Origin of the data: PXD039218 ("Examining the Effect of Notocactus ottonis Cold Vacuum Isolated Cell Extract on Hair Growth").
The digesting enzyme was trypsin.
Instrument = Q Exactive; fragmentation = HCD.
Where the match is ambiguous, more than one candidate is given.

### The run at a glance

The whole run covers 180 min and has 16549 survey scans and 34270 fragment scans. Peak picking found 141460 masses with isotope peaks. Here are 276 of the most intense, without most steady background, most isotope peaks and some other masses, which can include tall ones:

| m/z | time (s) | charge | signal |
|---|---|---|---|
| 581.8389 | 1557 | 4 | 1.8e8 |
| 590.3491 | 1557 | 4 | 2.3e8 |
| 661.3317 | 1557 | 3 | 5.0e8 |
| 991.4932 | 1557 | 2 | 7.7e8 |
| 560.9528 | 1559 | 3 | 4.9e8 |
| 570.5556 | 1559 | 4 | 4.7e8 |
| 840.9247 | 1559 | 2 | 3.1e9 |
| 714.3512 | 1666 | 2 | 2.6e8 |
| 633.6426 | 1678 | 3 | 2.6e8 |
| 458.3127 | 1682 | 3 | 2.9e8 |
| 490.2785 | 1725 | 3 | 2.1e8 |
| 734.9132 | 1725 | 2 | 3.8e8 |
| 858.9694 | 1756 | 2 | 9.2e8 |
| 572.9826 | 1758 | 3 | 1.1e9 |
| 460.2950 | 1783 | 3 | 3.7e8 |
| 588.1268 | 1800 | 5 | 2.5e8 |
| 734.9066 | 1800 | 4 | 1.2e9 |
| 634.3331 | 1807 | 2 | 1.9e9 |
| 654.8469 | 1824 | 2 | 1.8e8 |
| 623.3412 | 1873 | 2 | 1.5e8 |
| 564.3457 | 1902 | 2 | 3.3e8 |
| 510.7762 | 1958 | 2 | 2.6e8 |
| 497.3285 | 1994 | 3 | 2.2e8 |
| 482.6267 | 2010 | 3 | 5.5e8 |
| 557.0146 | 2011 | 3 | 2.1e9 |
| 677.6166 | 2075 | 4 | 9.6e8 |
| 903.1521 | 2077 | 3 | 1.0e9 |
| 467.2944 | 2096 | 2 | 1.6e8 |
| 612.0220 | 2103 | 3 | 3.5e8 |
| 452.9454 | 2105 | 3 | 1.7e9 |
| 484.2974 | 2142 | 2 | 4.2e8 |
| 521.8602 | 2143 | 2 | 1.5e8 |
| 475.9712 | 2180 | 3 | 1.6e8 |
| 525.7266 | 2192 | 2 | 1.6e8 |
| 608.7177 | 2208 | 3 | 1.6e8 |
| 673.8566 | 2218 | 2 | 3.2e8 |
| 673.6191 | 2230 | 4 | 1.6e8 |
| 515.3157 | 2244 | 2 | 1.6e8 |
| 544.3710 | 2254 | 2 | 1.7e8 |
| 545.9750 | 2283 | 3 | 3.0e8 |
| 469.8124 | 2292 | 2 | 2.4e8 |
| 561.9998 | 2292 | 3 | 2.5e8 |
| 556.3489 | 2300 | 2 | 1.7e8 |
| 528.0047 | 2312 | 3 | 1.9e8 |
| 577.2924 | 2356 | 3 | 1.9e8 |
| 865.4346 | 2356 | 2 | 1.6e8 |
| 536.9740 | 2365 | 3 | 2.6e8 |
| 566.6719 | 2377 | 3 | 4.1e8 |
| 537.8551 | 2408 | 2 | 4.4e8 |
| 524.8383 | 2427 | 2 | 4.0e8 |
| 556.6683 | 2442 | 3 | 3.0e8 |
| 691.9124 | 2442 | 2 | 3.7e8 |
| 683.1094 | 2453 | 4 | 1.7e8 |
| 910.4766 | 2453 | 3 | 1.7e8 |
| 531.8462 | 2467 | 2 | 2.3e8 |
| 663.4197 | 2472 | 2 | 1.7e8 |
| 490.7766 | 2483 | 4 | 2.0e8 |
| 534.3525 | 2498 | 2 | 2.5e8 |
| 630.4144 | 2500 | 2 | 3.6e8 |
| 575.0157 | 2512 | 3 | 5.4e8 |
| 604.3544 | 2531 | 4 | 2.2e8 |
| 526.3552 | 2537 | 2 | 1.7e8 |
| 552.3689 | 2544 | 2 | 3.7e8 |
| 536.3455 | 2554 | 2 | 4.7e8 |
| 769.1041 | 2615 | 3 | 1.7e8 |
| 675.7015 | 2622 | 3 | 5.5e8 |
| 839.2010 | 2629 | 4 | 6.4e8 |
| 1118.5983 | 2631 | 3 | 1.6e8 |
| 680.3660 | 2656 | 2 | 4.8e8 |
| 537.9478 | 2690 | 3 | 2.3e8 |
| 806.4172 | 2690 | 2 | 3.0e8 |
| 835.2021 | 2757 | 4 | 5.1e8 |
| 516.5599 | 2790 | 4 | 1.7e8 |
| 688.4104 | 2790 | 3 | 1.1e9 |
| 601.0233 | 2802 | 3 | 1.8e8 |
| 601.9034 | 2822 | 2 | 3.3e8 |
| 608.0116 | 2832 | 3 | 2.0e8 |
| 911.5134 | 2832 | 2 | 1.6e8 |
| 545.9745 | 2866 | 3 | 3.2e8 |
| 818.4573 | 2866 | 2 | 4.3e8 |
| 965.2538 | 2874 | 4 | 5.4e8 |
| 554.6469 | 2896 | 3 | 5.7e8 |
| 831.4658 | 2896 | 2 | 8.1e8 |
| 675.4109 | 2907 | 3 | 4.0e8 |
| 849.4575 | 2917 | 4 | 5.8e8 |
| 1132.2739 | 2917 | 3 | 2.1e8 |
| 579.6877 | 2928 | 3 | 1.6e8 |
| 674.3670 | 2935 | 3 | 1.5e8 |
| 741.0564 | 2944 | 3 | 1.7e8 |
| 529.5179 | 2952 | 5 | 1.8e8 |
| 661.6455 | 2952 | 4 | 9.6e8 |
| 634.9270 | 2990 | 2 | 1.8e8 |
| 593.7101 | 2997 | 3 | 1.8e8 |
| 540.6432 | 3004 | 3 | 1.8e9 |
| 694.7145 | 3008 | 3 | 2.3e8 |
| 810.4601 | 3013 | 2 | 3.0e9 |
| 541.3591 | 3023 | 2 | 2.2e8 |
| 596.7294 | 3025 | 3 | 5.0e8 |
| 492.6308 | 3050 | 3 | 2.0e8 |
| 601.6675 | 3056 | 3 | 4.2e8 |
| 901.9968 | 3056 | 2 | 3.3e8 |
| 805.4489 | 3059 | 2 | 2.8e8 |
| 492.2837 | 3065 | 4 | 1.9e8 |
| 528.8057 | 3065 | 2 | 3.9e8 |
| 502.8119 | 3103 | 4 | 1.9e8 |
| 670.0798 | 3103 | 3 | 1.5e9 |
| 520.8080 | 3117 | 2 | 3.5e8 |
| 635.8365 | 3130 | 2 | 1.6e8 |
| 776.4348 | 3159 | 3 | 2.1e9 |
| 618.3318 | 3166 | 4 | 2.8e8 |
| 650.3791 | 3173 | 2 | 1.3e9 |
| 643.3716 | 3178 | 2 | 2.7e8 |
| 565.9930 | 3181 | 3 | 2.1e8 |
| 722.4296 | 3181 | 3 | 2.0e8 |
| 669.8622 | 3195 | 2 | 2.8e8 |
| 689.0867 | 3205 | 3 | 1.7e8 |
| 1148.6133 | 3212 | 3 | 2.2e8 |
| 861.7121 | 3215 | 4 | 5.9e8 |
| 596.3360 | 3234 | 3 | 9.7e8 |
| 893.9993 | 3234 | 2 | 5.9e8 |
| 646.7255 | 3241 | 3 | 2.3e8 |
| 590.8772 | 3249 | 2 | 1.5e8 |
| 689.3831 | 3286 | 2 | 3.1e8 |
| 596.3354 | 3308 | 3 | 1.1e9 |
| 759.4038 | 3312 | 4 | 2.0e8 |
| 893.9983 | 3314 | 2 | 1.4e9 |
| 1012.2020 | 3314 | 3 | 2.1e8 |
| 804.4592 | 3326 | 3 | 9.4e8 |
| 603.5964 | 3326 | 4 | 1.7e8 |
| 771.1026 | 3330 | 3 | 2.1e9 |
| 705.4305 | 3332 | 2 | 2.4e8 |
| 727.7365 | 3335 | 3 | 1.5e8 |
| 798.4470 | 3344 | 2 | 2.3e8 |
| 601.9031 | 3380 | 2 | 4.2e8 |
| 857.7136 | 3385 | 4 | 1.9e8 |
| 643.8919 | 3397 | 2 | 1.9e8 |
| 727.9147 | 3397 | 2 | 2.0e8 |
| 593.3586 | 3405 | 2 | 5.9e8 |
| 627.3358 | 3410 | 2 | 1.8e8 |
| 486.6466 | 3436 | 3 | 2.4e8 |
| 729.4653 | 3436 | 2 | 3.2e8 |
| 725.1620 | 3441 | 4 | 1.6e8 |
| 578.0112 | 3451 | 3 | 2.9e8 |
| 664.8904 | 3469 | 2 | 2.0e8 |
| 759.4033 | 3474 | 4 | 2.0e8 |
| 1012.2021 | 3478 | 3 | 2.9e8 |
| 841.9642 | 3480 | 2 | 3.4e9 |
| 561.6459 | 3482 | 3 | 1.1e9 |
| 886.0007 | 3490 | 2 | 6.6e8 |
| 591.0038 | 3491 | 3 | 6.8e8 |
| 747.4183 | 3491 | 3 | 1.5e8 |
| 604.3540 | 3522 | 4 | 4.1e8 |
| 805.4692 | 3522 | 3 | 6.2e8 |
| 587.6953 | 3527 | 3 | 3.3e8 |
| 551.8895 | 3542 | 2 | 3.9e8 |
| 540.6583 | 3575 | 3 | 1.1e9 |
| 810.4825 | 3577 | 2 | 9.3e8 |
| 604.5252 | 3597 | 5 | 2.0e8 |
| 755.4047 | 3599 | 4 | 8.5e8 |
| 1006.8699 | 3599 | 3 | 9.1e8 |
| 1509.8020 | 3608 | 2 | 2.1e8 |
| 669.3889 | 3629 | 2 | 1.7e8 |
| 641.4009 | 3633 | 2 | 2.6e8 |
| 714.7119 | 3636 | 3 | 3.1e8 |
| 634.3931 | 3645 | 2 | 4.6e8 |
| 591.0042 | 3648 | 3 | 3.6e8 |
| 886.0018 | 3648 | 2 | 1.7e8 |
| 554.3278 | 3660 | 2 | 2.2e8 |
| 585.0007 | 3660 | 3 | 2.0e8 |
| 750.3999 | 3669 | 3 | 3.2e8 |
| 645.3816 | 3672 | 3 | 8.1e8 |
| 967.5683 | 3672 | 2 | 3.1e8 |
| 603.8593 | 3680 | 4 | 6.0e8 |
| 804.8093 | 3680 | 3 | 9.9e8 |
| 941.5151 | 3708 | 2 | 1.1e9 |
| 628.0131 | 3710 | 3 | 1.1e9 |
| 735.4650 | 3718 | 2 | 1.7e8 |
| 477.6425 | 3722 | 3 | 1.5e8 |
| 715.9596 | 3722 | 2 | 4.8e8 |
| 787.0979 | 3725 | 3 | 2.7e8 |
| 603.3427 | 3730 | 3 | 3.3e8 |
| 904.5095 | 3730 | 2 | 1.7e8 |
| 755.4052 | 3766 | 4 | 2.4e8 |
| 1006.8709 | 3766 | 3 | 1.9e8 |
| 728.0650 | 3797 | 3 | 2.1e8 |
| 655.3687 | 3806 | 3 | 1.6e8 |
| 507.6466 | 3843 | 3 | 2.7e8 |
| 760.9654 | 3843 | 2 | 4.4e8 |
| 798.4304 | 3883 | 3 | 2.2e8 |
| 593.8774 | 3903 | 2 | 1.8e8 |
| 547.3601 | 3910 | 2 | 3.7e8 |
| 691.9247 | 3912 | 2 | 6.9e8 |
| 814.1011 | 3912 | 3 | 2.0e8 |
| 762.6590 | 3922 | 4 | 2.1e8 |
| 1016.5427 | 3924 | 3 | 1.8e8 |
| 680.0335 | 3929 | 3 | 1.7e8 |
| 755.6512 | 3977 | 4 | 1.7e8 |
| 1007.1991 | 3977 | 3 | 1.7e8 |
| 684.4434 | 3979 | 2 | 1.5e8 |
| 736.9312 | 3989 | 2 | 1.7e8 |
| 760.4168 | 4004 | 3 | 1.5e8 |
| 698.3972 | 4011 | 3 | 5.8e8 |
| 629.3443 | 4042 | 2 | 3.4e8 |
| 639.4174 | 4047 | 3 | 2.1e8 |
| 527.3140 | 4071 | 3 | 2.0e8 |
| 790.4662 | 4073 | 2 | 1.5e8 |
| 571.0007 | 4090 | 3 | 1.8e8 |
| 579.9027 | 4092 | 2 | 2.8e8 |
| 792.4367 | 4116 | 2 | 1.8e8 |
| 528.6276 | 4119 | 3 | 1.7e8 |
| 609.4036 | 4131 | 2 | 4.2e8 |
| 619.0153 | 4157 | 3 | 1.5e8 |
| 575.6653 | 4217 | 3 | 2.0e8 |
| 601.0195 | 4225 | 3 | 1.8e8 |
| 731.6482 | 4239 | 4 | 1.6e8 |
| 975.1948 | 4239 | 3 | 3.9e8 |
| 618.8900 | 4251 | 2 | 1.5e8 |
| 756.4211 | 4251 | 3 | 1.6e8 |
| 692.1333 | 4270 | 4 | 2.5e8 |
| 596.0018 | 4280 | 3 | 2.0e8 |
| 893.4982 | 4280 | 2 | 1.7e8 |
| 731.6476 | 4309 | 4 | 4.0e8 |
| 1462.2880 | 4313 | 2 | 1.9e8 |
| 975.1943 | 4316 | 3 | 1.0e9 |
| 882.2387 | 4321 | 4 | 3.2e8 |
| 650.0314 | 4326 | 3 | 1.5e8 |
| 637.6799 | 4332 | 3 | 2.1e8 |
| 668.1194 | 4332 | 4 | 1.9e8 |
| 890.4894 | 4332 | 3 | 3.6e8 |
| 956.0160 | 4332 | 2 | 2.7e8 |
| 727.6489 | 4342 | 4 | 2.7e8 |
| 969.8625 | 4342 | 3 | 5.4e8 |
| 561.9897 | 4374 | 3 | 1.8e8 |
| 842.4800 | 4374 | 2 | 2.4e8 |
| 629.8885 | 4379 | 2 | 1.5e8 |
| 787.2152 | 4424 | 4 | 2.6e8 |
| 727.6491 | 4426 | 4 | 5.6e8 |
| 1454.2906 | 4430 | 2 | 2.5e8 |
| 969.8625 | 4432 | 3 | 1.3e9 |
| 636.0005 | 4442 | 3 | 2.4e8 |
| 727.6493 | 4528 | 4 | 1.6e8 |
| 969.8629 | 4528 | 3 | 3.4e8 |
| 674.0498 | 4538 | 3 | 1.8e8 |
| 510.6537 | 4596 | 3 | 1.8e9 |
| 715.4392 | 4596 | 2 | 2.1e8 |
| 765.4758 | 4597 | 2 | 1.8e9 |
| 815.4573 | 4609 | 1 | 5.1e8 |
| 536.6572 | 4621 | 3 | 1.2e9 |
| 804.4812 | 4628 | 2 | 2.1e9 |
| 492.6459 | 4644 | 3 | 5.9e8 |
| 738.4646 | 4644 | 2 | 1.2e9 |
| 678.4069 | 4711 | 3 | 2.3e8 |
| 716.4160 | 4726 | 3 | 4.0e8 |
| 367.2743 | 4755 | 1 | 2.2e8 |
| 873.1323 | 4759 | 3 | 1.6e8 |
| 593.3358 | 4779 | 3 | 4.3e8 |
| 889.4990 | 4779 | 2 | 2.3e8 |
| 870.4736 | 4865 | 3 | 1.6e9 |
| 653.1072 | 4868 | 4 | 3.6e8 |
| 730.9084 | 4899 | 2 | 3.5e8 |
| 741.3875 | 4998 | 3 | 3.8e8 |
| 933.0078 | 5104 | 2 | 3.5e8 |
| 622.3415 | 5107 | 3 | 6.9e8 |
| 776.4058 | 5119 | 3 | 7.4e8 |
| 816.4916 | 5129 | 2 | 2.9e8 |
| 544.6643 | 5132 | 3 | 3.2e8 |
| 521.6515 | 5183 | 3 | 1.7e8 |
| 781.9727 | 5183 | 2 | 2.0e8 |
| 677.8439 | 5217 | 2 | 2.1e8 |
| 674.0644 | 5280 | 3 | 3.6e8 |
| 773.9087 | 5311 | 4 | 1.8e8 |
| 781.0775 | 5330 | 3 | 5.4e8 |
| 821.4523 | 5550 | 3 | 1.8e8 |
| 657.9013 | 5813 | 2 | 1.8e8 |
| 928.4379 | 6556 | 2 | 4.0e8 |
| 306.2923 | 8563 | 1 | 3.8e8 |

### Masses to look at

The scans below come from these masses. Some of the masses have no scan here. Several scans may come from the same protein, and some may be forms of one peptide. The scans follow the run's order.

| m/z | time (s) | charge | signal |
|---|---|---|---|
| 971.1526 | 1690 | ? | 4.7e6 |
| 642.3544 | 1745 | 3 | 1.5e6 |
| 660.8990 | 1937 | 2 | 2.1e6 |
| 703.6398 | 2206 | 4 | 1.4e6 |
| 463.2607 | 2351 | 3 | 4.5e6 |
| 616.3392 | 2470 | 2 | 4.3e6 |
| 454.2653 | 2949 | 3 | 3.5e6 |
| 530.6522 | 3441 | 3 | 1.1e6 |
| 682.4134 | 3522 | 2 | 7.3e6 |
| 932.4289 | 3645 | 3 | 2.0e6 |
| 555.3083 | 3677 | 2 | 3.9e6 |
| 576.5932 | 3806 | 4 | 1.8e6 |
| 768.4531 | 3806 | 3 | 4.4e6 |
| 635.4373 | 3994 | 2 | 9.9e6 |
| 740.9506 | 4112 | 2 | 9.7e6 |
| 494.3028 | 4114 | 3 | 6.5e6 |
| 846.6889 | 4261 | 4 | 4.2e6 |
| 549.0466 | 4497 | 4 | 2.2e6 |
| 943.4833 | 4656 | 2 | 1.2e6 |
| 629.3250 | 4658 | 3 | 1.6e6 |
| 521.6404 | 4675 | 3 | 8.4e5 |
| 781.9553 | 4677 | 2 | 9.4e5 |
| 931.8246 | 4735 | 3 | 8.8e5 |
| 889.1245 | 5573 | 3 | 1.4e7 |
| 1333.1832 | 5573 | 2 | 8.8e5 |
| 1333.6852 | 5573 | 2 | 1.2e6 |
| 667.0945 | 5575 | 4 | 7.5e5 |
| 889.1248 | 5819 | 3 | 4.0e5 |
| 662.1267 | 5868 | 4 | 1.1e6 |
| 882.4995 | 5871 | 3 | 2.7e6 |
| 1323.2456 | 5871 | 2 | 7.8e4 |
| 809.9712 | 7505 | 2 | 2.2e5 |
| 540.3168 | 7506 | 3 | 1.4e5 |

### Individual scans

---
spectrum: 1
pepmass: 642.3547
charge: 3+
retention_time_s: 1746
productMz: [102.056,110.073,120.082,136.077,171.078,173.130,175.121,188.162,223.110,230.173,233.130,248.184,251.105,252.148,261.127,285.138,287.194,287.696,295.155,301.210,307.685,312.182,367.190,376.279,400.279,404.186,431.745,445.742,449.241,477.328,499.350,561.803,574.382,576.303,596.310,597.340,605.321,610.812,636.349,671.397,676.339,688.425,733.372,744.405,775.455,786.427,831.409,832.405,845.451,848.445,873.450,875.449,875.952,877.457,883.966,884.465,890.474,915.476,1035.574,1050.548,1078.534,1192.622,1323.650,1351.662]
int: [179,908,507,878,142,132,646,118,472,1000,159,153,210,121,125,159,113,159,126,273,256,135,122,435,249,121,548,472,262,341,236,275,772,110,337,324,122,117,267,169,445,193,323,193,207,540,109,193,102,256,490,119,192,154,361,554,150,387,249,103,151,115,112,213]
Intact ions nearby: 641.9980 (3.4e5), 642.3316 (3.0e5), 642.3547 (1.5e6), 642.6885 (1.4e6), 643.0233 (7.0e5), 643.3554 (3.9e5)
Peptide: (tmt)-GGNRFEPYSNPTK(tmt)
Match confidence: very high
From: Heterogeneous nuclear ribonucleoprotein M (Hnrnpm, Q9D0E1, Mus musculus)
Fragment matches: imm E = 102.06 | imm F = 120.08 | imm Y = 136.08 | intact tag = 230.17 | b1 = 287.19 | y3^2+ = 287.70 | b4^2+ = 307.69 | y1 = 376.28 | b6^2+ = 445.74 | y2 = 477.33 | y3 = 574.38 | b4-NH3 = 597.34 | parent-H2O^3+ = 636.35 | y4-NH3 = 671.40 | b10^2+ = 676.34 | y4 = 688.43 | b5-NH3 = 744.41 | y5 = 775.46 | b6-NH3 = 873.45 | b6 = 890.47 | y7 = 1035.57 | b10 = 1351.66

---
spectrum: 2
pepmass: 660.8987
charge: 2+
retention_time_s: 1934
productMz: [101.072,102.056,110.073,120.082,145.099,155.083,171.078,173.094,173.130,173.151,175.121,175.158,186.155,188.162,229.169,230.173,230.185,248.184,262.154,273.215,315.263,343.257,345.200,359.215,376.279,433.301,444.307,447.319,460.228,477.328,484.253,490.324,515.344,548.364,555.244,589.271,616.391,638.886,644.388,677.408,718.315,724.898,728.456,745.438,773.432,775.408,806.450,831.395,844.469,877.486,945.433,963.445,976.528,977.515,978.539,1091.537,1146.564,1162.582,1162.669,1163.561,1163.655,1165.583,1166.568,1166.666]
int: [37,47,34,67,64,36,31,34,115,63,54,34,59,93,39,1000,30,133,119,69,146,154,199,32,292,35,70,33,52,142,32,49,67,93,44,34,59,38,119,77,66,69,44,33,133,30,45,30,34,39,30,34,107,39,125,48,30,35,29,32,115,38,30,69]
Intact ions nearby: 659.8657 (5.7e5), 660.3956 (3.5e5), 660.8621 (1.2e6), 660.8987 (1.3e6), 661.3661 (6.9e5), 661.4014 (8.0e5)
Peptide: (tmt)-ITAEEATK(tmt)
Match confidence: very high
From: ATP-dependent 6-phosphofructokinase, muscle type (Pfkm, P47857, Mus musculus) (or a close relative)
Fragment matches: imm E = 102.06 | intact tag = 230.17 | a1 = 315.26 | b1 = 343.26 | y1 = 376.28 | b2 = 444.31 | y2 = 477.33 | b3 = 515.34 | y3 = 548.36 | a4 = 616.39 | b4 = 644.39 | y4 = 677.41 | a5 = 745.44 | b5 = 773.43 | y5 = 806.45 | b6 = 844.47 | y6 = 877.49 | y7 = 978.54

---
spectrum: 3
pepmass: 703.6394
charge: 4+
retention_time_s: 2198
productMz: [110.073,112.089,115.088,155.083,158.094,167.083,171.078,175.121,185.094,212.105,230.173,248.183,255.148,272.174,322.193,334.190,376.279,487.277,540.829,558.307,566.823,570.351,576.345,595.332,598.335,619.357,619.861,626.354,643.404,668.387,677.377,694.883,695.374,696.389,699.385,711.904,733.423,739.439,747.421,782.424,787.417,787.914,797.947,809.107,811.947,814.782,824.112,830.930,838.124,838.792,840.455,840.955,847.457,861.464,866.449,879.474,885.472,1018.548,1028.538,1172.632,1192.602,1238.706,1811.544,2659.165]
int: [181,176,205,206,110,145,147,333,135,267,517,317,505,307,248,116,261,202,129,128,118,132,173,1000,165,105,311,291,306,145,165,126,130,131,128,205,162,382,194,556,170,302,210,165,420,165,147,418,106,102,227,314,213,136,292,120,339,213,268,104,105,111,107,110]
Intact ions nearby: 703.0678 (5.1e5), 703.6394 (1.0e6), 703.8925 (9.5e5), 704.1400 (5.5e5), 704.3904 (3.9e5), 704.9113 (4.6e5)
Peptide: (tmt)-AADRLPNLASPSAEGPPRPSPGTAPR
Match confidence: very high
From: Target of Myb1 membrane trafficking protein (Tom1, O88746, Mus musculus)
Fragment matches: imm R-NH3 = 112.09 | int GP = 155.08 | y1-NH3 = 158.09 | int SP-H2O = 167.08 | y1 = 175.12 | int SP = 185.09 | int PN = 212.11 | intact tag = 230.17 | y2-NH3 = 255.15 | y2 = 272.17 | b4^2+ = 322.19 | b3 = 487.28 | b8^2+ = 540.83 | y11-NH3^2+ = 558.31 | y11^2+ = 566.82 | b9^2+ = 576.35 | y12^2+ = 595.33 | y6 = 598.34 | b10^2+ = 619.86 | b4-NH3 = 626.35 | b11^2+ = 668.39 | b18^3+ = 677.38 | y14^2+ = 695.37 | parent-NH3^4+ = 699.39 | b12^2+ = 711.90 | b5-NH3 = 739.44 | b13^2+ = 747.42 | y8 = 782.42 | y16^2+ = 787.42 | y16^2+ M+1 = 787.91 | b14^2+ = 811.95 | y17^2+ = 830.93 | b15^2+ = 840.46 | b15^2+ M+1 = 840.96 | b24^3+ = 847.46 | y18^2+ = 866.45 | y10-NH3 = 1018.55 | y21^2+ = 1028.54 | y12-NH3 = 1172.63 | b10 = 1238.71

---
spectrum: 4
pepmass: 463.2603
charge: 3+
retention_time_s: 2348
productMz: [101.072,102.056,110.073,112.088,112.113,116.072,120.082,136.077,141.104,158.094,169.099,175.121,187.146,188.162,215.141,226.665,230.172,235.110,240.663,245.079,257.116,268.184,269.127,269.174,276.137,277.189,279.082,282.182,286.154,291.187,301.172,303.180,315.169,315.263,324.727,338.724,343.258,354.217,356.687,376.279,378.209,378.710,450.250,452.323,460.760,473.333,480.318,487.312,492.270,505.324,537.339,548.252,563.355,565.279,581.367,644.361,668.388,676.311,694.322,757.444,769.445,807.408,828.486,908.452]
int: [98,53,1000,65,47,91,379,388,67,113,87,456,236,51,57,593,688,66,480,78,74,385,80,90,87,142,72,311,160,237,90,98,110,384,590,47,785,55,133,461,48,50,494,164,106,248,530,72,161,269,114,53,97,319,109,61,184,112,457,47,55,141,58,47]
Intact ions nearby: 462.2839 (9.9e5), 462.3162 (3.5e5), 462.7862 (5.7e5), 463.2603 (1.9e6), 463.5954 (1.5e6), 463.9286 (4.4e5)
Peptide: (tmt)-IHTLEDFQR
Match confidence: very high
From: 3-hydroxyacyl-CoA dehydrogenase type-2 (Hsd17b10, A2AFQ2, Mus musculus)
Fragment matches: imm Q = 101.07 | imm E = 102.06 | imm H = 110.07 | imm R-NH3 = 112.09 | imm F = 120.08 | y1-NH3 = 158.09 | y1 = 175.12 | int TL-CO = 187.15 | int TL = 215.14 | intact tag = 230.17 | b2^2+ = 240.66 | int ED = 245.08 | int FQ = 276.14 | b3-H2O^2+ = 282.18 | y2-NH3 = 286.15 | b3^2+ = 291.19 | y2 = 303.18 | a1 = 315.26 | b4-H2O^2+ = 338.72 | b1 = 343.26 | y3 = 450.25 | a2 = 452.32 | b6-H2O^2+ = 460.76 | b2 = 480.32 | y4-NH3 = 548.25 | b3-H2O = 563.36 | y4 = 565.28 | b3 = 581.37 | y5-H2O = 676.31 | y5 = 694.32 | y6 = 807.41 | y7 = 908.45

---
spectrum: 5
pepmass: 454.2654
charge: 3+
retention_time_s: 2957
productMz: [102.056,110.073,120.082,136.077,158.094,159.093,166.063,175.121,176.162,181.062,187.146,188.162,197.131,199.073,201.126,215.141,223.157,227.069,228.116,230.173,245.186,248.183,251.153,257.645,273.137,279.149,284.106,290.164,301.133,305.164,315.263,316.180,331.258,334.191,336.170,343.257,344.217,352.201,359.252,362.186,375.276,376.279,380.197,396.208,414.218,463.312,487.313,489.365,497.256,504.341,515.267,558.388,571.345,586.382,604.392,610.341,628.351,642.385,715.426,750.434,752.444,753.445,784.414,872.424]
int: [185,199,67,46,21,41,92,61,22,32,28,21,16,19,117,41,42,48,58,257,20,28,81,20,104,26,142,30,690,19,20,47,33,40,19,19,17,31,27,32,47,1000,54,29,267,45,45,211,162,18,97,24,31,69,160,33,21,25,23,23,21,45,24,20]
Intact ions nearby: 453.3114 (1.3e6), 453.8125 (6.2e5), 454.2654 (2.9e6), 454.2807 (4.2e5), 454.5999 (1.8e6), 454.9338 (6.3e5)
Peptide: YHLTIEDLK(tmt)
Match confidence: very high
From: Keratin, type I cytoskeletal 28 (Krt28, A6BLY7, Mus musculus) (or a close relative)
Fragment matches: imm E = 102.06 | imm H = 110.07 | imm Y = 136.08 | int LT-CO = 187.15 | int LT-H2O = 197.13 | int LT = 215.14 | int HL-CO = 223.16 | intact tag = 230.17 | y2^2+ = 245.19 | int HL = 251.15 | a2 = 273.14 | b2 = 301.13 | int HLT-H2O = 334.19 | int HLT = 352.20 | y1-NH3 = 359.25 | y1 = 376.28 | b3-H2O = 396.21 | b3 = 414.22 | y2 = 489.37 | b4-H2O = 497.26 | b4 = 515.27 | y3-H2O = 586.38 | y3 = 604.39 | b5-H2O = 610.34 | b5 = 628.35 | y4-H2O = 715.43 | b7 = 872.42

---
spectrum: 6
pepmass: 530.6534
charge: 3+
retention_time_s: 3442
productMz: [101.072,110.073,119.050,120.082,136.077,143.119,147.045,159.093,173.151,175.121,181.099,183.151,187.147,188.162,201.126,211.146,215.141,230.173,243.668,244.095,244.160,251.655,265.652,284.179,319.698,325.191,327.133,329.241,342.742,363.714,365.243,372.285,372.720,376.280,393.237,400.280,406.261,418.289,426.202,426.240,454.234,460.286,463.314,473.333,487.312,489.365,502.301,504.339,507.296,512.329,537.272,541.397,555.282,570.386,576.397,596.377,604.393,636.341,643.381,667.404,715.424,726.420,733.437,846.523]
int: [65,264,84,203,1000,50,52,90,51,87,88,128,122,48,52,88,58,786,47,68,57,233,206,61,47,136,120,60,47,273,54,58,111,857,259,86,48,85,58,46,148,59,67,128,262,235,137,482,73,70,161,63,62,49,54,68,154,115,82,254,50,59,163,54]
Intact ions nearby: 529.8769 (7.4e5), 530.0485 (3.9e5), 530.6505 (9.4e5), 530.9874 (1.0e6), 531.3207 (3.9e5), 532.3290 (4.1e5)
Against scan 5, the neutral mass is about 229.16 Da heavier. Shared peaks include scan 5's y1, y2 and y3. Shifted by that mass: scan 5's b3 to 643.38.
Peptide: (tmt)-YHLTIEDLK(tmt)
Match confidence: very high
From: Keratin, type I cytoskeletal 28 (Krt28, A6BLY7, Mus musculus) (or a close relative)
Fragment matches: imm H = 110.07 | imm Y = 136.08 | int LT-CO = 187.15 | int LT = 215.14 | intact tag = 230.17 | b2^2+ = 265.65 | b4-H2O^2+ = 363.71 | a1 = 365.24 | b4^2+ = 372.72 | y1 = 376.28 | b1 = 393.24 | y2 = 489.37 | a2 = 502.30 | y3 = 604.39 | b3 = 643.38 | y4-H2O = 715.42 | b4-H2O = 726.42 | y4 = 733.44 | y5 = 846.52

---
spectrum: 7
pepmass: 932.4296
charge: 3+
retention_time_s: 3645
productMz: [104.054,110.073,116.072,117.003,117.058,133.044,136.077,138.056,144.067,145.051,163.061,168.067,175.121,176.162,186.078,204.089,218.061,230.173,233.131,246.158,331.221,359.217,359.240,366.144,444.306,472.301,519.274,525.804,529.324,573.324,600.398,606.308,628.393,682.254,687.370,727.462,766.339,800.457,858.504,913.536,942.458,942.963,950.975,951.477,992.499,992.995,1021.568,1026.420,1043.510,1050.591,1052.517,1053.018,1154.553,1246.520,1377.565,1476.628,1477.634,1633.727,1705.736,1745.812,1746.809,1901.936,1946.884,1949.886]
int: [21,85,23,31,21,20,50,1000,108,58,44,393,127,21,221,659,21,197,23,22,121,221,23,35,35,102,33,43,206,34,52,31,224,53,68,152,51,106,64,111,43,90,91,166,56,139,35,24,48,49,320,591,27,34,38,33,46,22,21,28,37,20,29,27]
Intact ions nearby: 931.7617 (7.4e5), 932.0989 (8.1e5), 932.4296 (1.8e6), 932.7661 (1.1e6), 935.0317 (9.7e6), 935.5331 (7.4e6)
Peptide: (tmt)-ELGVVMYNC(cam)SC(cam)LAR, glycosylated (about 892 Da of glycan, composition uncertain), taking the precursor as the M+2 isotope peak
Match confidence: high
From: 5'-3' exonuclease PLD3 (Pld3, O35405, Mus musculus)
Fragment matches: imm M = 104.05 | imm C(cam) = 133.04 | imm Y = 136.08 | HexNAc fragment oxonium = 138.06 | HexNAc fragment oxonium = 144.07 | HexNAc-2H2O oxonium = 168.07 | y1 = 175.12 | HexNAc-H2O oxonium = 186.08 | HexNAc oxonium = 204.09 | intact tag = 230.17 | y2 = 246.16 | a1 = 331.22 | b1 = 359.22 | y3 = 359.24 | HexHexNAc oxonium = 366.14 | a2 = 444.31 | b2 = 472.30 | y4 = 519.27 | b3 = 529.32 | a4 = 600.40 | y5 = 606.31 | b4 = 628.39 | b5 = 727.46 | y6 = 766.34 | b6 = 858.50 | Y0^2+ = 950.98 | Y0^2+ M+1 = 951.48 | b7 = 1021.57 | y8-NH3 = 1026.42 | Y1^2+ = 1052.52 | Y1^2+ M+1 = 1053.02

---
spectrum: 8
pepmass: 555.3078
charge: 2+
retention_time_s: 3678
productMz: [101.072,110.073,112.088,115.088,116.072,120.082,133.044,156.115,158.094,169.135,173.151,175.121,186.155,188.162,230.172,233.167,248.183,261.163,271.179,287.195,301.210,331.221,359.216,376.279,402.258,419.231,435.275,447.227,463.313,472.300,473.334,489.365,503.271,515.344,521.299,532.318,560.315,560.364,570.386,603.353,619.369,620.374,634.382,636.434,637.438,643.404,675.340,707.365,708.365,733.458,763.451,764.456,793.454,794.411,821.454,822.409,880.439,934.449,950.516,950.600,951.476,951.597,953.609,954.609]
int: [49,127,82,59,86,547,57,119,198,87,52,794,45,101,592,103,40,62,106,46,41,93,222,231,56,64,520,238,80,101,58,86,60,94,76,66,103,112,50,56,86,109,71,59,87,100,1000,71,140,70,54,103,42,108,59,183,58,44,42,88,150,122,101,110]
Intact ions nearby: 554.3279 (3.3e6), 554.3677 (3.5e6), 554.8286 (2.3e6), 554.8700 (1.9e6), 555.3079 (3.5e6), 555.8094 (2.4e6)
Peptide: (tmt)-GC(cam)LDFLR
Match confidence: very high
From: Threonine--tRNA ligase 1, cytoplasmic (Tars1, Q9D0R2, Mus musculus) (or a close relative)
Fragment matches: imm R-NH3 = 112.09 | imm F = 120.08 | imm C(cam) = 133.04 | y1-NH3 = 158.09 | y1 = 175.12 | intact tag = 230.17 | int FL-CO = 233.17 | int FL = 261.16 | y2-NH3 = 271.18 | b1 = 287.20 | a2 = 419.23 | y3 = 435.28 | b2 = 447.23 | a3 = 532.32 | b3 = 560.32 | b4 = 675.34 | a5 = 794.41 | b5 = 822.41

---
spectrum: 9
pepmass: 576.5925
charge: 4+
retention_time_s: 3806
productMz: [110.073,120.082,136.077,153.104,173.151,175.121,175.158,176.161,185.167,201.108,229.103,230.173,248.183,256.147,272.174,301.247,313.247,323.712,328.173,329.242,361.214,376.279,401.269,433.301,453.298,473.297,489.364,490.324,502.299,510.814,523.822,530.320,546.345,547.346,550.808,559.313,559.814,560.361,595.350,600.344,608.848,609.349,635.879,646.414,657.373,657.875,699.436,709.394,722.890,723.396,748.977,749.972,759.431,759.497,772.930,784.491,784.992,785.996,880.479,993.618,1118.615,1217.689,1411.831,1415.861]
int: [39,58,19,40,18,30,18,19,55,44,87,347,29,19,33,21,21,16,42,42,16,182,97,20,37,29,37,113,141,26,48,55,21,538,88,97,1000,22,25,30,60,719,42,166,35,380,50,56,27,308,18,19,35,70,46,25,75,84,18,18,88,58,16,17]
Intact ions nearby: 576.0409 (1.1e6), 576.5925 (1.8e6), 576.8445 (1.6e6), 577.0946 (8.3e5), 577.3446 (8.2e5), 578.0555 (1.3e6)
Peptide: (tmt)-VK(tmt)DSDDVPMVLVGNK(tmt)
Match confidence: very high
From: GTPase HRas (Hras, Q61411, Mus musculus) (or a close relative)
Fragment matches: int PM-CO = 201.11 | int PM = 229.10 | intact tag = 230.17 | a1 = 301.25 | y4^2+ = 323.71 | int VPM = 328.17 | b1 = 329.24 | y1 = 376.28 | b3^2+ = 401.27 | y2-NH3 = 473.30 | y2 = 490.32 | b5^2+ = 502.30 | y3-NH3 = 530.32 | y3 = 547.35 | b6-H2O^2+ = 550.81 | b6^2+ = 559.81 | b7-H2O^2+ = 600.34 | b7^2+ = 609.35 | y4 = 646.41 | b8^2+ = 657.88 | b9^2+ = 723.40 | y5 = 759.50 | b10^2+ = 772.93 | b6 = 1118.62 | b7 = 1217.69

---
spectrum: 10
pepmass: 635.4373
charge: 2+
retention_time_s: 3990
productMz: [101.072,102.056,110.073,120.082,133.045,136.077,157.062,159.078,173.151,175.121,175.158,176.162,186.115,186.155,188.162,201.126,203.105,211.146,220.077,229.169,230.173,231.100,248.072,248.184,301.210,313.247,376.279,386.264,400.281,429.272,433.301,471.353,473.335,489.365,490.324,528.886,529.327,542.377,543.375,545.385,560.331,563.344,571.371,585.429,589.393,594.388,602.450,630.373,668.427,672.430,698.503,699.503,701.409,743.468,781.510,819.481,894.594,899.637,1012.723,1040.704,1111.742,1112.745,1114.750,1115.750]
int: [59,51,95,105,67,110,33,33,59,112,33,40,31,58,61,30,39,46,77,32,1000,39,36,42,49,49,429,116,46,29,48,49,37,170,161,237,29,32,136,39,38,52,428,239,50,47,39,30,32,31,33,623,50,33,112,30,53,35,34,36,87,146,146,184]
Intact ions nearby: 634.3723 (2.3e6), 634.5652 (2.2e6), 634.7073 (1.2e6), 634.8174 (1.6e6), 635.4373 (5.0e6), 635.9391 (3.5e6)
Peptide: (tmt)-EVIPLIK(tmt)
Match confidence: low
Fragment matches: imm E = 102.06 | intact tag = 230.17 | y1 = 376.28 | y2-H2O = 471.35 | y2 = 489.37 | a3 = 543.38 | b3 = 571.37 | y3-NH3 = 585.43 | y3 = 602.45 | b4 = 668.43 | y4 = 699.50 | b5 = 781.51 | b6 = 894.59

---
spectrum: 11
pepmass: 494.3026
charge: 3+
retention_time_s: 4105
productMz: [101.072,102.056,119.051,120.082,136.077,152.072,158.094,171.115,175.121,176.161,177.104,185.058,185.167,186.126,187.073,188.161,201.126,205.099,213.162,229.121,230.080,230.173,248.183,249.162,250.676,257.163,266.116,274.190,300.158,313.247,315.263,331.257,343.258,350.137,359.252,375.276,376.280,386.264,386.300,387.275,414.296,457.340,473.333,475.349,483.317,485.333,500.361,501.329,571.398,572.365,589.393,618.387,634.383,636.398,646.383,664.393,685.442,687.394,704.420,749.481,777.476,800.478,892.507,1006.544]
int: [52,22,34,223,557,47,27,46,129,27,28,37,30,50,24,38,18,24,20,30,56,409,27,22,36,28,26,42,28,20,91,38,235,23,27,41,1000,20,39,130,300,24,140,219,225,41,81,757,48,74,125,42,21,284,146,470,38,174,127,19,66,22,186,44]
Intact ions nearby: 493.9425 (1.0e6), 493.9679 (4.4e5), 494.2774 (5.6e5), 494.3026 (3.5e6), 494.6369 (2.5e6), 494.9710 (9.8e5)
Peptide: (tmt)-LASYLDNVK(tmt)
Match confidence: very high
From: Keratin, type I cytoskeletal 28 (Krt28, A6BLY7, Mus musculus) (or a close relative)
Fragment matches: imm Y = 136.08 | int LD-CO = 201.13 | int LD = 229.12 | int DN = 230.08 | intact tag = 230.17 | a1 = 315.26 | b1 = 343.26 | y1-NH3 = 359.25 | y1 = 376.28 | a2 = 386.30 | b2 = 414.30 | y2-H2O = 457.34 | a3 = 473.33 | y2 = 475.35 | b3-H2O = 483.32 | b3 = 501.33 | y3-NH3 = 572.37 | y3 = 589.39 | a4 = 636.40 | b4-H2O = 646.38 | b4 = 664.39 | y4-NH3 = 687.39 | y4 = 704.42 | a5 = 749.48 | b5 = 777.48 | y5-NH3 = 800.48 | b6 = 892.51 | b7 = 1006.54

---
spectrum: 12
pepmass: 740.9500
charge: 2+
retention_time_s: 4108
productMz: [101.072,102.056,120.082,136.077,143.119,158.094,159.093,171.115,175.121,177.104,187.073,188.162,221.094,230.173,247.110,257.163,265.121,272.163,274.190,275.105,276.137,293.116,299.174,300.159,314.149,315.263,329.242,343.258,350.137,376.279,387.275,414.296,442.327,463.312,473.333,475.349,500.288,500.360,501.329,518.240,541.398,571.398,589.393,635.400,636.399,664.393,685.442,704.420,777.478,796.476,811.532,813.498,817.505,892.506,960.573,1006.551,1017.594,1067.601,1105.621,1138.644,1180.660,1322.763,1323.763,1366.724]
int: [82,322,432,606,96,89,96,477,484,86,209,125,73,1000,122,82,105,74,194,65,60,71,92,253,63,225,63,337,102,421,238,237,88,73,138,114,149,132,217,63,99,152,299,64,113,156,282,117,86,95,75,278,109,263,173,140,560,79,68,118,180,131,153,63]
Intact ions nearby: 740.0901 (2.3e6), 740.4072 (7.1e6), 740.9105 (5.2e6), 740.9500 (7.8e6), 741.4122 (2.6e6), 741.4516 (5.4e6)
Same neutral mass as scan 11, in a different charge state and at about the same time. Shared peaks include scan 11's b4, b5, b6, b7, y1, y2, y3 and y4.
Peptide: (tmt)-LASYLDNVK(tmt)
Match confidence: very high
From: Keratin, type I cytoskeletal 28 (Krt28, A6BLY7, Mus musculus) (or a close relative)
Fragment matches: imm Y = 136.08 | intact tag = 230.17 | a1 = 315.26 | b1 = 343.26 | y1 = 376.28 | b2 = 414.30 | a3 = 473.33 | y2 = 475.35 | b3 = 501.33 | y3 = 589.39 | a4 = 636.40 | b4 = 664.39 | y4 = 704.42 | b5 = 777.48 | y5 = 817.51 | b6 = 892.51 | b7 = 1006.55 | y7 = 1067.60 | b8 = 1105.62 | y8 = 1138.64

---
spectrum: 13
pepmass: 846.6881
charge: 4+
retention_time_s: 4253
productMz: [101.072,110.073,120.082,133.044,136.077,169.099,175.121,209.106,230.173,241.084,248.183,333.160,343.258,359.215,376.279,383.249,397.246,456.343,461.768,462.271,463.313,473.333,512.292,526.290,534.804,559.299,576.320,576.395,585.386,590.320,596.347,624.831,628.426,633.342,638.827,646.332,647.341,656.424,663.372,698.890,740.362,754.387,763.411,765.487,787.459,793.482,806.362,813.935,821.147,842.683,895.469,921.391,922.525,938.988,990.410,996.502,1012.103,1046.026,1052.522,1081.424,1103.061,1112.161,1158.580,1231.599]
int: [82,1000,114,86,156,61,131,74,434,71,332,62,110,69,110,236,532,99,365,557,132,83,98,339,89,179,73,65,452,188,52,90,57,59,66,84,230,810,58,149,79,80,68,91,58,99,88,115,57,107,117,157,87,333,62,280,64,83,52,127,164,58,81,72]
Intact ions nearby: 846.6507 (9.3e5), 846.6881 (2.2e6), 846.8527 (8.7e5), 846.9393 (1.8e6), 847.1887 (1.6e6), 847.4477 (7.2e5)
Peptide: (tmt)-LLEAHEEQNVDSYTEAVK(tmt)EYDSISR
Match confidence: very high
From: Alpha-soluble NSF attachment protein (Napa, Q9DB05, Mus musculus)
Fragment matches: imm Q = 101.07 | imm H = 110.07 | imm Y = 136.08 | y1 = 175.12 | int AH = 209.11 | intact tag = 230.17 | b1 = 343.26 | b5^2+ = 397.25 | b2 = 456.34 | b6^2+ = 461.77 | y4 = 462.27 | b7^2+ = 526.29 | b3 = 585.39 | b8^2+ = 590.32 | a4 = 628.43 | b9-NH3^2+ = 638.83 | b9^2+ = 647.34 | b4 = 656.42 | y9^2+ = 663.37 | y10^2+ = 698.89 | y6 = 740.36 | b11^2+ = 754.39 | y11^2+ = 763.41 | a5 = 765.49 | b5 = 793.48 | y12^2+ = 813.94 | y13^2+ = 895.47 | b6 = 922.53 | y14^2+ = 938.99 | y15^2+ = 996.50 | y16^2+ = 1046.03 | y17^2+ = 1103.06 | y18-NH3^2+ = 1158.58 | y19^2+ = 1231.60

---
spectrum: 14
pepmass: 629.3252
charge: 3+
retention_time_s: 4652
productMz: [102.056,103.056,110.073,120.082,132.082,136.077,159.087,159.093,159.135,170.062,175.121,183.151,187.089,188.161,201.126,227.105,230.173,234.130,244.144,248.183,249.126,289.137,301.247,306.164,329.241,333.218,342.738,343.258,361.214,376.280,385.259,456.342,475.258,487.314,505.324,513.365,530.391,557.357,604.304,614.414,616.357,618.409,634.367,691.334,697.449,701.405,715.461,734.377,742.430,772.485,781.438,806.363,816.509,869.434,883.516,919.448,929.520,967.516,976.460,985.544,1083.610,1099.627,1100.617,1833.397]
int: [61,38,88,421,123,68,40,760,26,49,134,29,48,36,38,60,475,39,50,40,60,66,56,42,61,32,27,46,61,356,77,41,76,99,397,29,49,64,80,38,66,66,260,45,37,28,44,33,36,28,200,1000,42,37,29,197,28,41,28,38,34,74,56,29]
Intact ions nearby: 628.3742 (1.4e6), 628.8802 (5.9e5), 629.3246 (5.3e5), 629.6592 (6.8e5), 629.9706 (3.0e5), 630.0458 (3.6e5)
Peptide: (tmt)-MNESDIWFEEK(tmt)
Match confidence: very high
From: Sorting nexin-1 (Snx1, Q9WV80, Mus musculus)
Fragment matches: imm E = 102.06 | imm F = 120.08 | imm W = 159.09 | intact tag = 230.17 | a1 = 333.22 | b1 = 361.21 | y1 = 376.28 | b2 = 475.26 | y2-H2O = 487.31 | y2 = 505.32 | b3 = 604.30 | y3-H2O = 616.36 | y3 = 634.37 | b4 = 691.33 | y4 = 781.44 | b5 = 806.36 | b6 = 919.45 | y5 = 967.52

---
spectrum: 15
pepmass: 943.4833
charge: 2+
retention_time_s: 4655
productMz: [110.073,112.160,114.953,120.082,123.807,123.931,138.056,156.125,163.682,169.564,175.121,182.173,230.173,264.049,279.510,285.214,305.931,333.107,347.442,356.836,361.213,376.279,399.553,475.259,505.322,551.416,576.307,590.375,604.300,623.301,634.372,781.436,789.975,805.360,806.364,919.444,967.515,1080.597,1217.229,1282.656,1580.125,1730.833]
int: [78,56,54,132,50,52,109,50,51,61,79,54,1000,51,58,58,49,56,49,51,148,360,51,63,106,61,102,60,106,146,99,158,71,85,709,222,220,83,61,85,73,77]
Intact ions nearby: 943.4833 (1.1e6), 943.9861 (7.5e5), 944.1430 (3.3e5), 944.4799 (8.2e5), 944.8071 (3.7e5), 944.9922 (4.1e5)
Same neutral mass as scan 14, in a different charge state and at about the same time. The peaks in common include that scan's b3, b5, b6, y1, y2, y3, y4 and y5.
Peptide: (tmt)-MNESDIWFEEK(tmt)
Match confidence: very high
From: Sorting nexin-1 (Snx1, Q9WV80, Mus musculus)
Fragment matches: imm F = 120.08 | intact tag = 230.17 | b1 = 361.21 | y1 = 376.28 | b2 = 475.26 | y2 = 505.32 | a3 = 576.31 | b3 = 604.30 | y3 = 634.37 | y4 = 781.44 | b5 = 806.36 | b6 = 919.44 | y5 = 967.52 | y6 = 1080.60 | y8 = 1282.66

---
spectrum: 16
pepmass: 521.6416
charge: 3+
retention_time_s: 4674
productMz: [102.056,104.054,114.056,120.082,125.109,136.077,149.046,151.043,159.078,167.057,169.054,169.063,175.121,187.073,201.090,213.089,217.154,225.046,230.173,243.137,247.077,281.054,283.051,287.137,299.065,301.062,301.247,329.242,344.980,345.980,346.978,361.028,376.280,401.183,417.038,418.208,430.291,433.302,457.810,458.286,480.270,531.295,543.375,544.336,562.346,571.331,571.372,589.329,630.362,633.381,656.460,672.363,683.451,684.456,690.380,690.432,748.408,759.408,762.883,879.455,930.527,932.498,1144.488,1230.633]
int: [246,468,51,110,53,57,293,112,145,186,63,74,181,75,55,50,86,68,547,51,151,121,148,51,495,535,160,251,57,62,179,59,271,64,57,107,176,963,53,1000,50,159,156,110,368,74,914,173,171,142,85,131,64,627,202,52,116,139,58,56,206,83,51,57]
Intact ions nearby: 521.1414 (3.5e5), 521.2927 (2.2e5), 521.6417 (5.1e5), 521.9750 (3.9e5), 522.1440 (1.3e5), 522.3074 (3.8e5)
Peptide: (tmt)-VELLMDAEGK(tmt)
Match confidence: high
From: Heterogeneous nuclear ribonucleoprotein M (Hnrnpm, Q9D0E1, Mus musculus)
Fragment matches: imm E = 102.06 | imm M = 104.05 | int DA-CO = 159.08 | int DA = 187.07 | int AE = 201.09 | y2^2+ = 217.15 | intact tag = 230.17 | int EL = 243.14 | int MD = 247.08 | a1 = 301.25 | b1 = 329.24 | y1 = 376.28 | a2 = 430.29 | y2 = 433.30 | b2 = 458.29 | a3 = 543.38 | y3-H2O = 544.34 | y3 = 562.35 | b3 = 571.37 | y4 = 633.38 | a4 = 656.46 | b4 = 684.46 | y5 = 748.41 | y6 = 879.46 | b6 = 930.53

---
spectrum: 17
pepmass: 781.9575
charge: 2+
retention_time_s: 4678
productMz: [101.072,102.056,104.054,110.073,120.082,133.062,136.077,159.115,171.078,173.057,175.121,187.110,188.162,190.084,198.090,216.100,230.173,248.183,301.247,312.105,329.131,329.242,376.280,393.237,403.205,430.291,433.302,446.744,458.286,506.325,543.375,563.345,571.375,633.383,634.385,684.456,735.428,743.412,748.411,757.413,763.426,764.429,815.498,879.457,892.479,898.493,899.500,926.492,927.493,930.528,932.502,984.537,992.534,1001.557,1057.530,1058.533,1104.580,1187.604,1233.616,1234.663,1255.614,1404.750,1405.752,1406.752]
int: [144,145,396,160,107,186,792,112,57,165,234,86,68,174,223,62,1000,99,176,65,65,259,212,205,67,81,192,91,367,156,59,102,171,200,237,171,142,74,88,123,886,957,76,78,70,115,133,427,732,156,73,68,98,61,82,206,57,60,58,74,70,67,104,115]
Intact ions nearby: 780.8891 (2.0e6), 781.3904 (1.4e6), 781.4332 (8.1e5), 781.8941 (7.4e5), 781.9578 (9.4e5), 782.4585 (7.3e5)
Same neutral mass as scan 16, at another charge and at about the same time. Shared peaks include that scan's b3, b4, b6, y1, y2, y4, y5 and y6.
Peptide: (tmt)-VELLMDAEGK(tmt)
Match confidence: very high
From: Heterogeneous nuclear ribonucleoprotein M (Hnrnpm, Q9D0E1, Mus musculus)
Fragment matches: imm E = 102.06 | imm M = 104.05 | intact tag = 230.17 | a1 = 301.25 | b1 = 329.24 | y1 = 376.28 | a2 = 430.29 | y2 = 433.30 | b2 = 458.29 | a3 = 543.38 | b3 = 571.38 | y4 = 633.38 | b4 = 684.46 | y5 = 748.41 | b5 = 815.50 | y6 = 879.46 | b6 = 930.53 | y7 = 992.53 | b7 = 1001.56 | y9 = 1234.66

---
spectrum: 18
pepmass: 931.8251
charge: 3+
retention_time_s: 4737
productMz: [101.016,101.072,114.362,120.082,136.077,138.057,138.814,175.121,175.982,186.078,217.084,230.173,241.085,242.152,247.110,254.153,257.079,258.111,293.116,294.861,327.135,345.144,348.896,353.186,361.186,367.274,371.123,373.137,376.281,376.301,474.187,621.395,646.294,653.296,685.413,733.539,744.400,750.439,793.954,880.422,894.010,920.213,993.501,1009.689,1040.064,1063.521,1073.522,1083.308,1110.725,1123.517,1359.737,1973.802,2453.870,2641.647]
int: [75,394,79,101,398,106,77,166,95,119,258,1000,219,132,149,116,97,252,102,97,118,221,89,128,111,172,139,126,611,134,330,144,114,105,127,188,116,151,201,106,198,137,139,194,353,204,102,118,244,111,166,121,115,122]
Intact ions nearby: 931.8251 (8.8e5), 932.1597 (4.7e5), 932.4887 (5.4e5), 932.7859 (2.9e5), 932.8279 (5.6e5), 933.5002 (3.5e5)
Peptide: TDQELQYESLSEEMTYLK(tmt)K(tmt)
Match confidence: very high
From: Keratin, type I cytoskeletal 28 (Krt28, A6BLY7, Mus musculus) (or a close relative)
Fragment matches: imm Q = 101.07 | imm Y = 136.08 | b2 = 217.08 | intact tag = 230.17 | b3-H2O = 327.14 | b3 = 345.14 | y2^2+ = 367.27 | int DQE = 373.14 | y1 = 376.28 | b4 = 474.19 | y6^2+ = 621.40 | y2 = 733.54 | y8^2+ = 750.44 | y9^2+ = 793.95 | y11^2+ = 894.01 | y4 = 1009.69 | y13^2+ = 1040.06 | y5 = 1110.73

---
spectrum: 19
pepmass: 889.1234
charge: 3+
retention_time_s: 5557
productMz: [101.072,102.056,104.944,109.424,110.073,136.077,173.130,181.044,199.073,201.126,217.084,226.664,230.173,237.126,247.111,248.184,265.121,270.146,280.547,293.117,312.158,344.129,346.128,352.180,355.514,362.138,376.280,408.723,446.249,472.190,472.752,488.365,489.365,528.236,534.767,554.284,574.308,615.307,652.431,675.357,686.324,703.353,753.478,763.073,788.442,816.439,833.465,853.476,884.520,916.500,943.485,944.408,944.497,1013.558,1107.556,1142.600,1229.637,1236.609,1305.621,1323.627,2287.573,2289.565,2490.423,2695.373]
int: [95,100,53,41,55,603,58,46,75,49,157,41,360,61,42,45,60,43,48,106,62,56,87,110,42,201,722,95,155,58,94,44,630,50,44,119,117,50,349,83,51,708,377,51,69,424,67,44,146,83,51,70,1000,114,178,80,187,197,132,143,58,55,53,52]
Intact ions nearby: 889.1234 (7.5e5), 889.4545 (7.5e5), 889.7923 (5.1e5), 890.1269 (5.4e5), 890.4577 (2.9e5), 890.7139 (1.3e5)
Peptide: (tmt)-TDQELQYESLSEEMTYLK(tmt)
Match confidence: very high
From: Keratin, type I cytoskeletal 28 (Krt28, A6BLY7, Mus musculus) (or a close relative)
Fragment matches: imm Q = 101.07 | imm E = 102.06 | imm Y = 136.08 | int SL-CO = 173.13 | int ES-H2O = 199.07 | int SL = 201.13 | int ES = 217.08 | intact tag = 230.17 | int TY-CO = 237.13 | int TY-H2O = 247.11 | int TY = 265.12 | int YE = 293.12 | int SEE = 346.13 | y1 = 376.28 | b2 = 446.25 | y2 = 489.37 | b3 = 574.31 | y3 = 652.43 | a4 = 675.36 | b4-NH3 = 686.32 | b4 = 703.35 | y4 = 753.48 | a5 = 788.44 | b5 = 816.44 | y5 = 884.52 | a6 = 916.50 | b6 = 944.50 | y6 = 1013.56 | b7 = 1107.56 | y7 = 1142.60 | y8 = 1229.64 | b8 = 1236.61 | b9-H2O = 1305.62 | b9 = 1323.63

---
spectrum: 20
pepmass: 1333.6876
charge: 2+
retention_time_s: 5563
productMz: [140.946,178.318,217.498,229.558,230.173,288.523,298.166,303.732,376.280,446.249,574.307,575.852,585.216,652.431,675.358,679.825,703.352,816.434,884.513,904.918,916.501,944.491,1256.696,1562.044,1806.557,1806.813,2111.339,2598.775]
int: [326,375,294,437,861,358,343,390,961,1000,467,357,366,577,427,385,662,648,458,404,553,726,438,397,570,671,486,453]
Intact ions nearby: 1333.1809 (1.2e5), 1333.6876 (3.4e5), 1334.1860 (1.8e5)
Peptide: (tmt)-TDQELQYESLSEEMTYLK(tmt) via the M+1 peak
Match confidence: high
From: Keratin, type I cytoskeletal 28 (Krt28, A6BLY7, Mus musculus) (or a close relative)
Fragment matches: intact tag = 230.17 | y1 = 376.28 | b2 = 446.25 | b3 = 574.31 | y3 = 652.43 | a4 = 675.36 | b4 = 703.35 | b5 = 816.43 | y5 = 884.51 | a6 = 916.50 | b6 = 944.49

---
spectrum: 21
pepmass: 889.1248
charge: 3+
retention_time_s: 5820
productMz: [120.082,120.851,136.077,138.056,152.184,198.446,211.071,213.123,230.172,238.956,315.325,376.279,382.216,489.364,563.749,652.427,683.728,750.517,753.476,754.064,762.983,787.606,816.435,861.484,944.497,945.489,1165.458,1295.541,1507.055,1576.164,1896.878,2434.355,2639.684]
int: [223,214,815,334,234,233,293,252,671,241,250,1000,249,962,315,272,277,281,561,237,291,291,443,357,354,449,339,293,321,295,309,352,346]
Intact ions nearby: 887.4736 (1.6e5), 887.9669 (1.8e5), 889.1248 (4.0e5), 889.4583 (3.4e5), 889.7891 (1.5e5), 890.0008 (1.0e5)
The same precursor as scan 19, but 4 min later. The peaks in common include that scan's b5, b6, y1, y2, y3 and y4.
Peptide: (tmt)-TDQELQYESLSEEMTYLK(tmt)
Match confidence: high
From: Keratin, type I cytoskeletal 28 (Krt28, A6BLY7, Mus musculus) (or a close relative)
Fragment matches: imm Y = 136.08 | intact tag = 230.17 | y1 = 376.28 | y2 = 489.36 | y3 = 652.43 | y4 = 753.48 | b5 = 816.44 | b6 = 944.50

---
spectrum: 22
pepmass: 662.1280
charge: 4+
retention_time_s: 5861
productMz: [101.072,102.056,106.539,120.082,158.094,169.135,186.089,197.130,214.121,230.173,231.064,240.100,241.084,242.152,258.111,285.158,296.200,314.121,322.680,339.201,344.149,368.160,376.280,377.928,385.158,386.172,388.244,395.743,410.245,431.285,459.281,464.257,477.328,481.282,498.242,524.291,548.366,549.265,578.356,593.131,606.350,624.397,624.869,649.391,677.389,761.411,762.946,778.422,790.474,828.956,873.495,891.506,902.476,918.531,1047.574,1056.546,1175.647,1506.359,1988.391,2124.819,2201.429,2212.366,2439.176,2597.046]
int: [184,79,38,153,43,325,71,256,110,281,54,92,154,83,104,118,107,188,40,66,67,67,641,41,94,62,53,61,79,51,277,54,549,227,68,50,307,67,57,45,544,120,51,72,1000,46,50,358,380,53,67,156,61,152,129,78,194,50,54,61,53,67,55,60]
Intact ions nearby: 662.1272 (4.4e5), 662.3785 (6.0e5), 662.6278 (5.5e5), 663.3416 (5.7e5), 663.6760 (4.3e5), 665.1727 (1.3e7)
Peptide: (tmt)-ASAFALQEQPVVNAVIDDATK(tmt)
Match confidence: very high
From: Dihydrolipoyllysine-residue succinyltransferase component of 2-oxoglutarate dehydrogenase complex, mitochondrial (Dlst, Q9D2G2, Mus musculus)
Fragment matches: imm Q = 101.07 | imm E = 102.06 | imm F = 120.08 | int NA-CO = 158.09 | int PV-CO = 169.14 | int NA = 186.09 | int PV = 197.13 | int VN = 214.12 | intact tag = 230.17 | int DD = 231.06 | int QE-H2O = 240.10 | int LQ = 242.15 | int QE = 258.11 | int VNA = 285.16 | int PVV = 296.20 | int IDD = 344.15 | int QEQ-H2O = 368.16 | y1 = 376.28 | int QEQ = 386.17 | b2 = 388.24 | int PVVN = 410.25 | a3 = 431.29 | b3 = 459.28 | y2 = 477.33 | int PVVNA = 481.28 | y3 = 548.37 | a4 = 578.36 | b4 = 606.35 | a5 = 649.39 | b5 = 677.39 | y5 = 778.42 | b6 = 790.47 | y6-H2O = 873.50 | y6 = 891.51 | b7 = 918.53 | b8 = 1047.57 | b9 = 1175.65

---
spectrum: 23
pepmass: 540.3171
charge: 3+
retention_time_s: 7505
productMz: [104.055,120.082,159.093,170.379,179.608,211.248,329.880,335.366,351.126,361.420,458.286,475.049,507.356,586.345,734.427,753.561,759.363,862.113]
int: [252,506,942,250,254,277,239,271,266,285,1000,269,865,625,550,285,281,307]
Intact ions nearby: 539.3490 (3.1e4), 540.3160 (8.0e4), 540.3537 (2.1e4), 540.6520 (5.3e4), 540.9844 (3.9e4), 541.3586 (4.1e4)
Peptide: (tmt)-LDQWLTTMLLR
Match confidence: high
From: Alpha-soluble NSF attachment protein (Napa, Q9DB05, Mus musculus) (or a close relative)
Fragment matches: imm M = 104.06 | imm W = 159.09 | b2 = 458.29 | b3 = 586.35 | y6 = 734.43

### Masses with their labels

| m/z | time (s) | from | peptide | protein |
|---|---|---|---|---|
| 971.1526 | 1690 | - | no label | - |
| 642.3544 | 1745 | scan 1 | (tmt)-GGNRFEPYSNPTK(tmt) | Hnrnpm |
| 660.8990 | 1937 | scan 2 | (tmt)-ITAEEATK(tmt) | Pfkm (or a close relative) |
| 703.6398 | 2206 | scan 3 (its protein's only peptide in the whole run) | (tmt)-AADRLPNLASPSAEGPPRPSPGTAPR | Tom1 (rests on one peptide) |
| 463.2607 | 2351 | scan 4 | (tmt)-IHTLEDFQR | Hsd17b10 |
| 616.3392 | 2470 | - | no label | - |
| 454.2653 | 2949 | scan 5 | YHLTIEDLK(tmt) | Krt28 (or a close relative) |
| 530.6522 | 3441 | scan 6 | (tmt)-YHLTIEDLK(tmt) | Krt28 (or a close relative) |
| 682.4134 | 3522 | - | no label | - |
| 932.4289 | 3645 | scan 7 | (tmt)-ELGVVMYNC(cam)SC(cam)LAR carrying about 892 Da of N-glycan of unsettled composition, taking the precursor as the M+2 isotope peak | Pld3 |
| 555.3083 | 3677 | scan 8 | (tmt)-GC(cam)LDFLR | Tars1 (or a close relative) |
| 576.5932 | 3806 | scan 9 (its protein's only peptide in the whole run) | (tmt)-VK(tmt)DSDDVPMVLVGNK(tmt) | Hras (or a close relative) (rests on one peptide) |
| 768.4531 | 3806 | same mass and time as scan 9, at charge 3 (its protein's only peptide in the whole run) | (tmt)-VK(tmt)DSDDVPMVLVGNK(tmt) | Hras (or a close relative) (rests on one peptide) |
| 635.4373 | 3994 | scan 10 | (tmt)-EVIPLIK(tmt) (only a guess) | - |
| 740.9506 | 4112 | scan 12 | (tmt)-LASYLDNVK(tmt) | Krt28 (or a close relative) |
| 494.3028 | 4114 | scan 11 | (tmt)-LASYLDNVK(tmt) | Krt28 (or a close relative) |
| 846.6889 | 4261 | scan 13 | (tmt)-LLEAHEEQNVDSYTEAVK(tmt)EYDSISR | Napa |
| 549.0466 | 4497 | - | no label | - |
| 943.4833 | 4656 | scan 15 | (tmt)-MNESDIWFEEK(tmt) | Snx1 |
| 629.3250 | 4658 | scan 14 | (tmt)-MNESDIWFEEK(tmt) | Snx1 |
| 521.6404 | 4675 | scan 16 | (tmt)-VELLMDAEGK(tmt) | Hnrnpm |
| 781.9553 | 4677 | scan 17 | (tmt)-VELLMDAEGK(tmt) | Hnrnpm |
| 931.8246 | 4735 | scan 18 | TDQELQYESLSEEMTYLK(tmt)K(tmt) | Krt28 (or a close relative) |
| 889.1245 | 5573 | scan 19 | (tmt)-TDQELQYESLSEEMTYLK(tmt) | Krt28 (or a close relative) |
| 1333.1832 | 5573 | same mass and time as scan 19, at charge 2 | (tmt)-TDQELQYESLSEEMTYLK(tmt) | Krt28 (or a close relative) |
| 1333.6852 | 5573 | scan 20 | (tmt)-TDQELQYESLSEEMTYLK(tmt) via the M+1 peak | Krt28 (or a close relative) |
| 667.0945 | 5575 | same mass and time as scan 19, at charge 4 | (tmt)-TDQELQYESLSEEMTYLK(tmt) | Krt28 (or a close relative) |
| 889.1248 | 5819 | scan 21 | (tmt)-TDQELQYESLSEEMTYLK(tmt) | Krt28 (or a close relative) |
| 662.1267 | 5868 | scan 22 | (tmt)-ASAFALQEQPVVNAVIDDATK(tmt) | Dlst |
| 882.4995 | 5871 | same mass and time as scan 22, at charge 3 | (tmt)-ASAFALQEQPVVNAVIDDATK(tmt) | Dlst |
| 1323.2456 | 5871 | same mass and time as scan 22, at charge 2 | (tmt)-ASAFALQEQPVVNAVIDDATK(tmt) | Dlst |
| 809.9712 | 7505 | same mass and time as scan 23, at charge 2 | (tmt)-LDQWLTTMLLR | Napa (or a close relative) |
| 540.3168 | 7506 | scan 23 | (tmt)-LDQWLTTMLLR | Napa (or a close relative) |

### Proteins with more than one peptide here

- Scans 1, 16 and 17: 2 peptides of Heterogeneous nuclear ribonucleoprotein M (Hnrnpm, Q9D0E1, Mus musculus). These scans cover residues 56-68 and 100-109 of its 729 residues.
- Scans 5, 6, 11, 12, 18, 19, 20 and 21: 4 peptides of Keratin, type I cytoskeletal 28 (Krt28, A6BLY7, Mus musculus). These scans cover residues 95-103, 138-146 and 206-224 of its 462 residues.
- Scans 13 and 23: 2 peptides of Alpha-soluble NSF attachment protein (Napa, Q9DB05, Mus musculus). These scans cover residues 247-282 of its 295 residues. 1 of the peptides could also come from a close relative.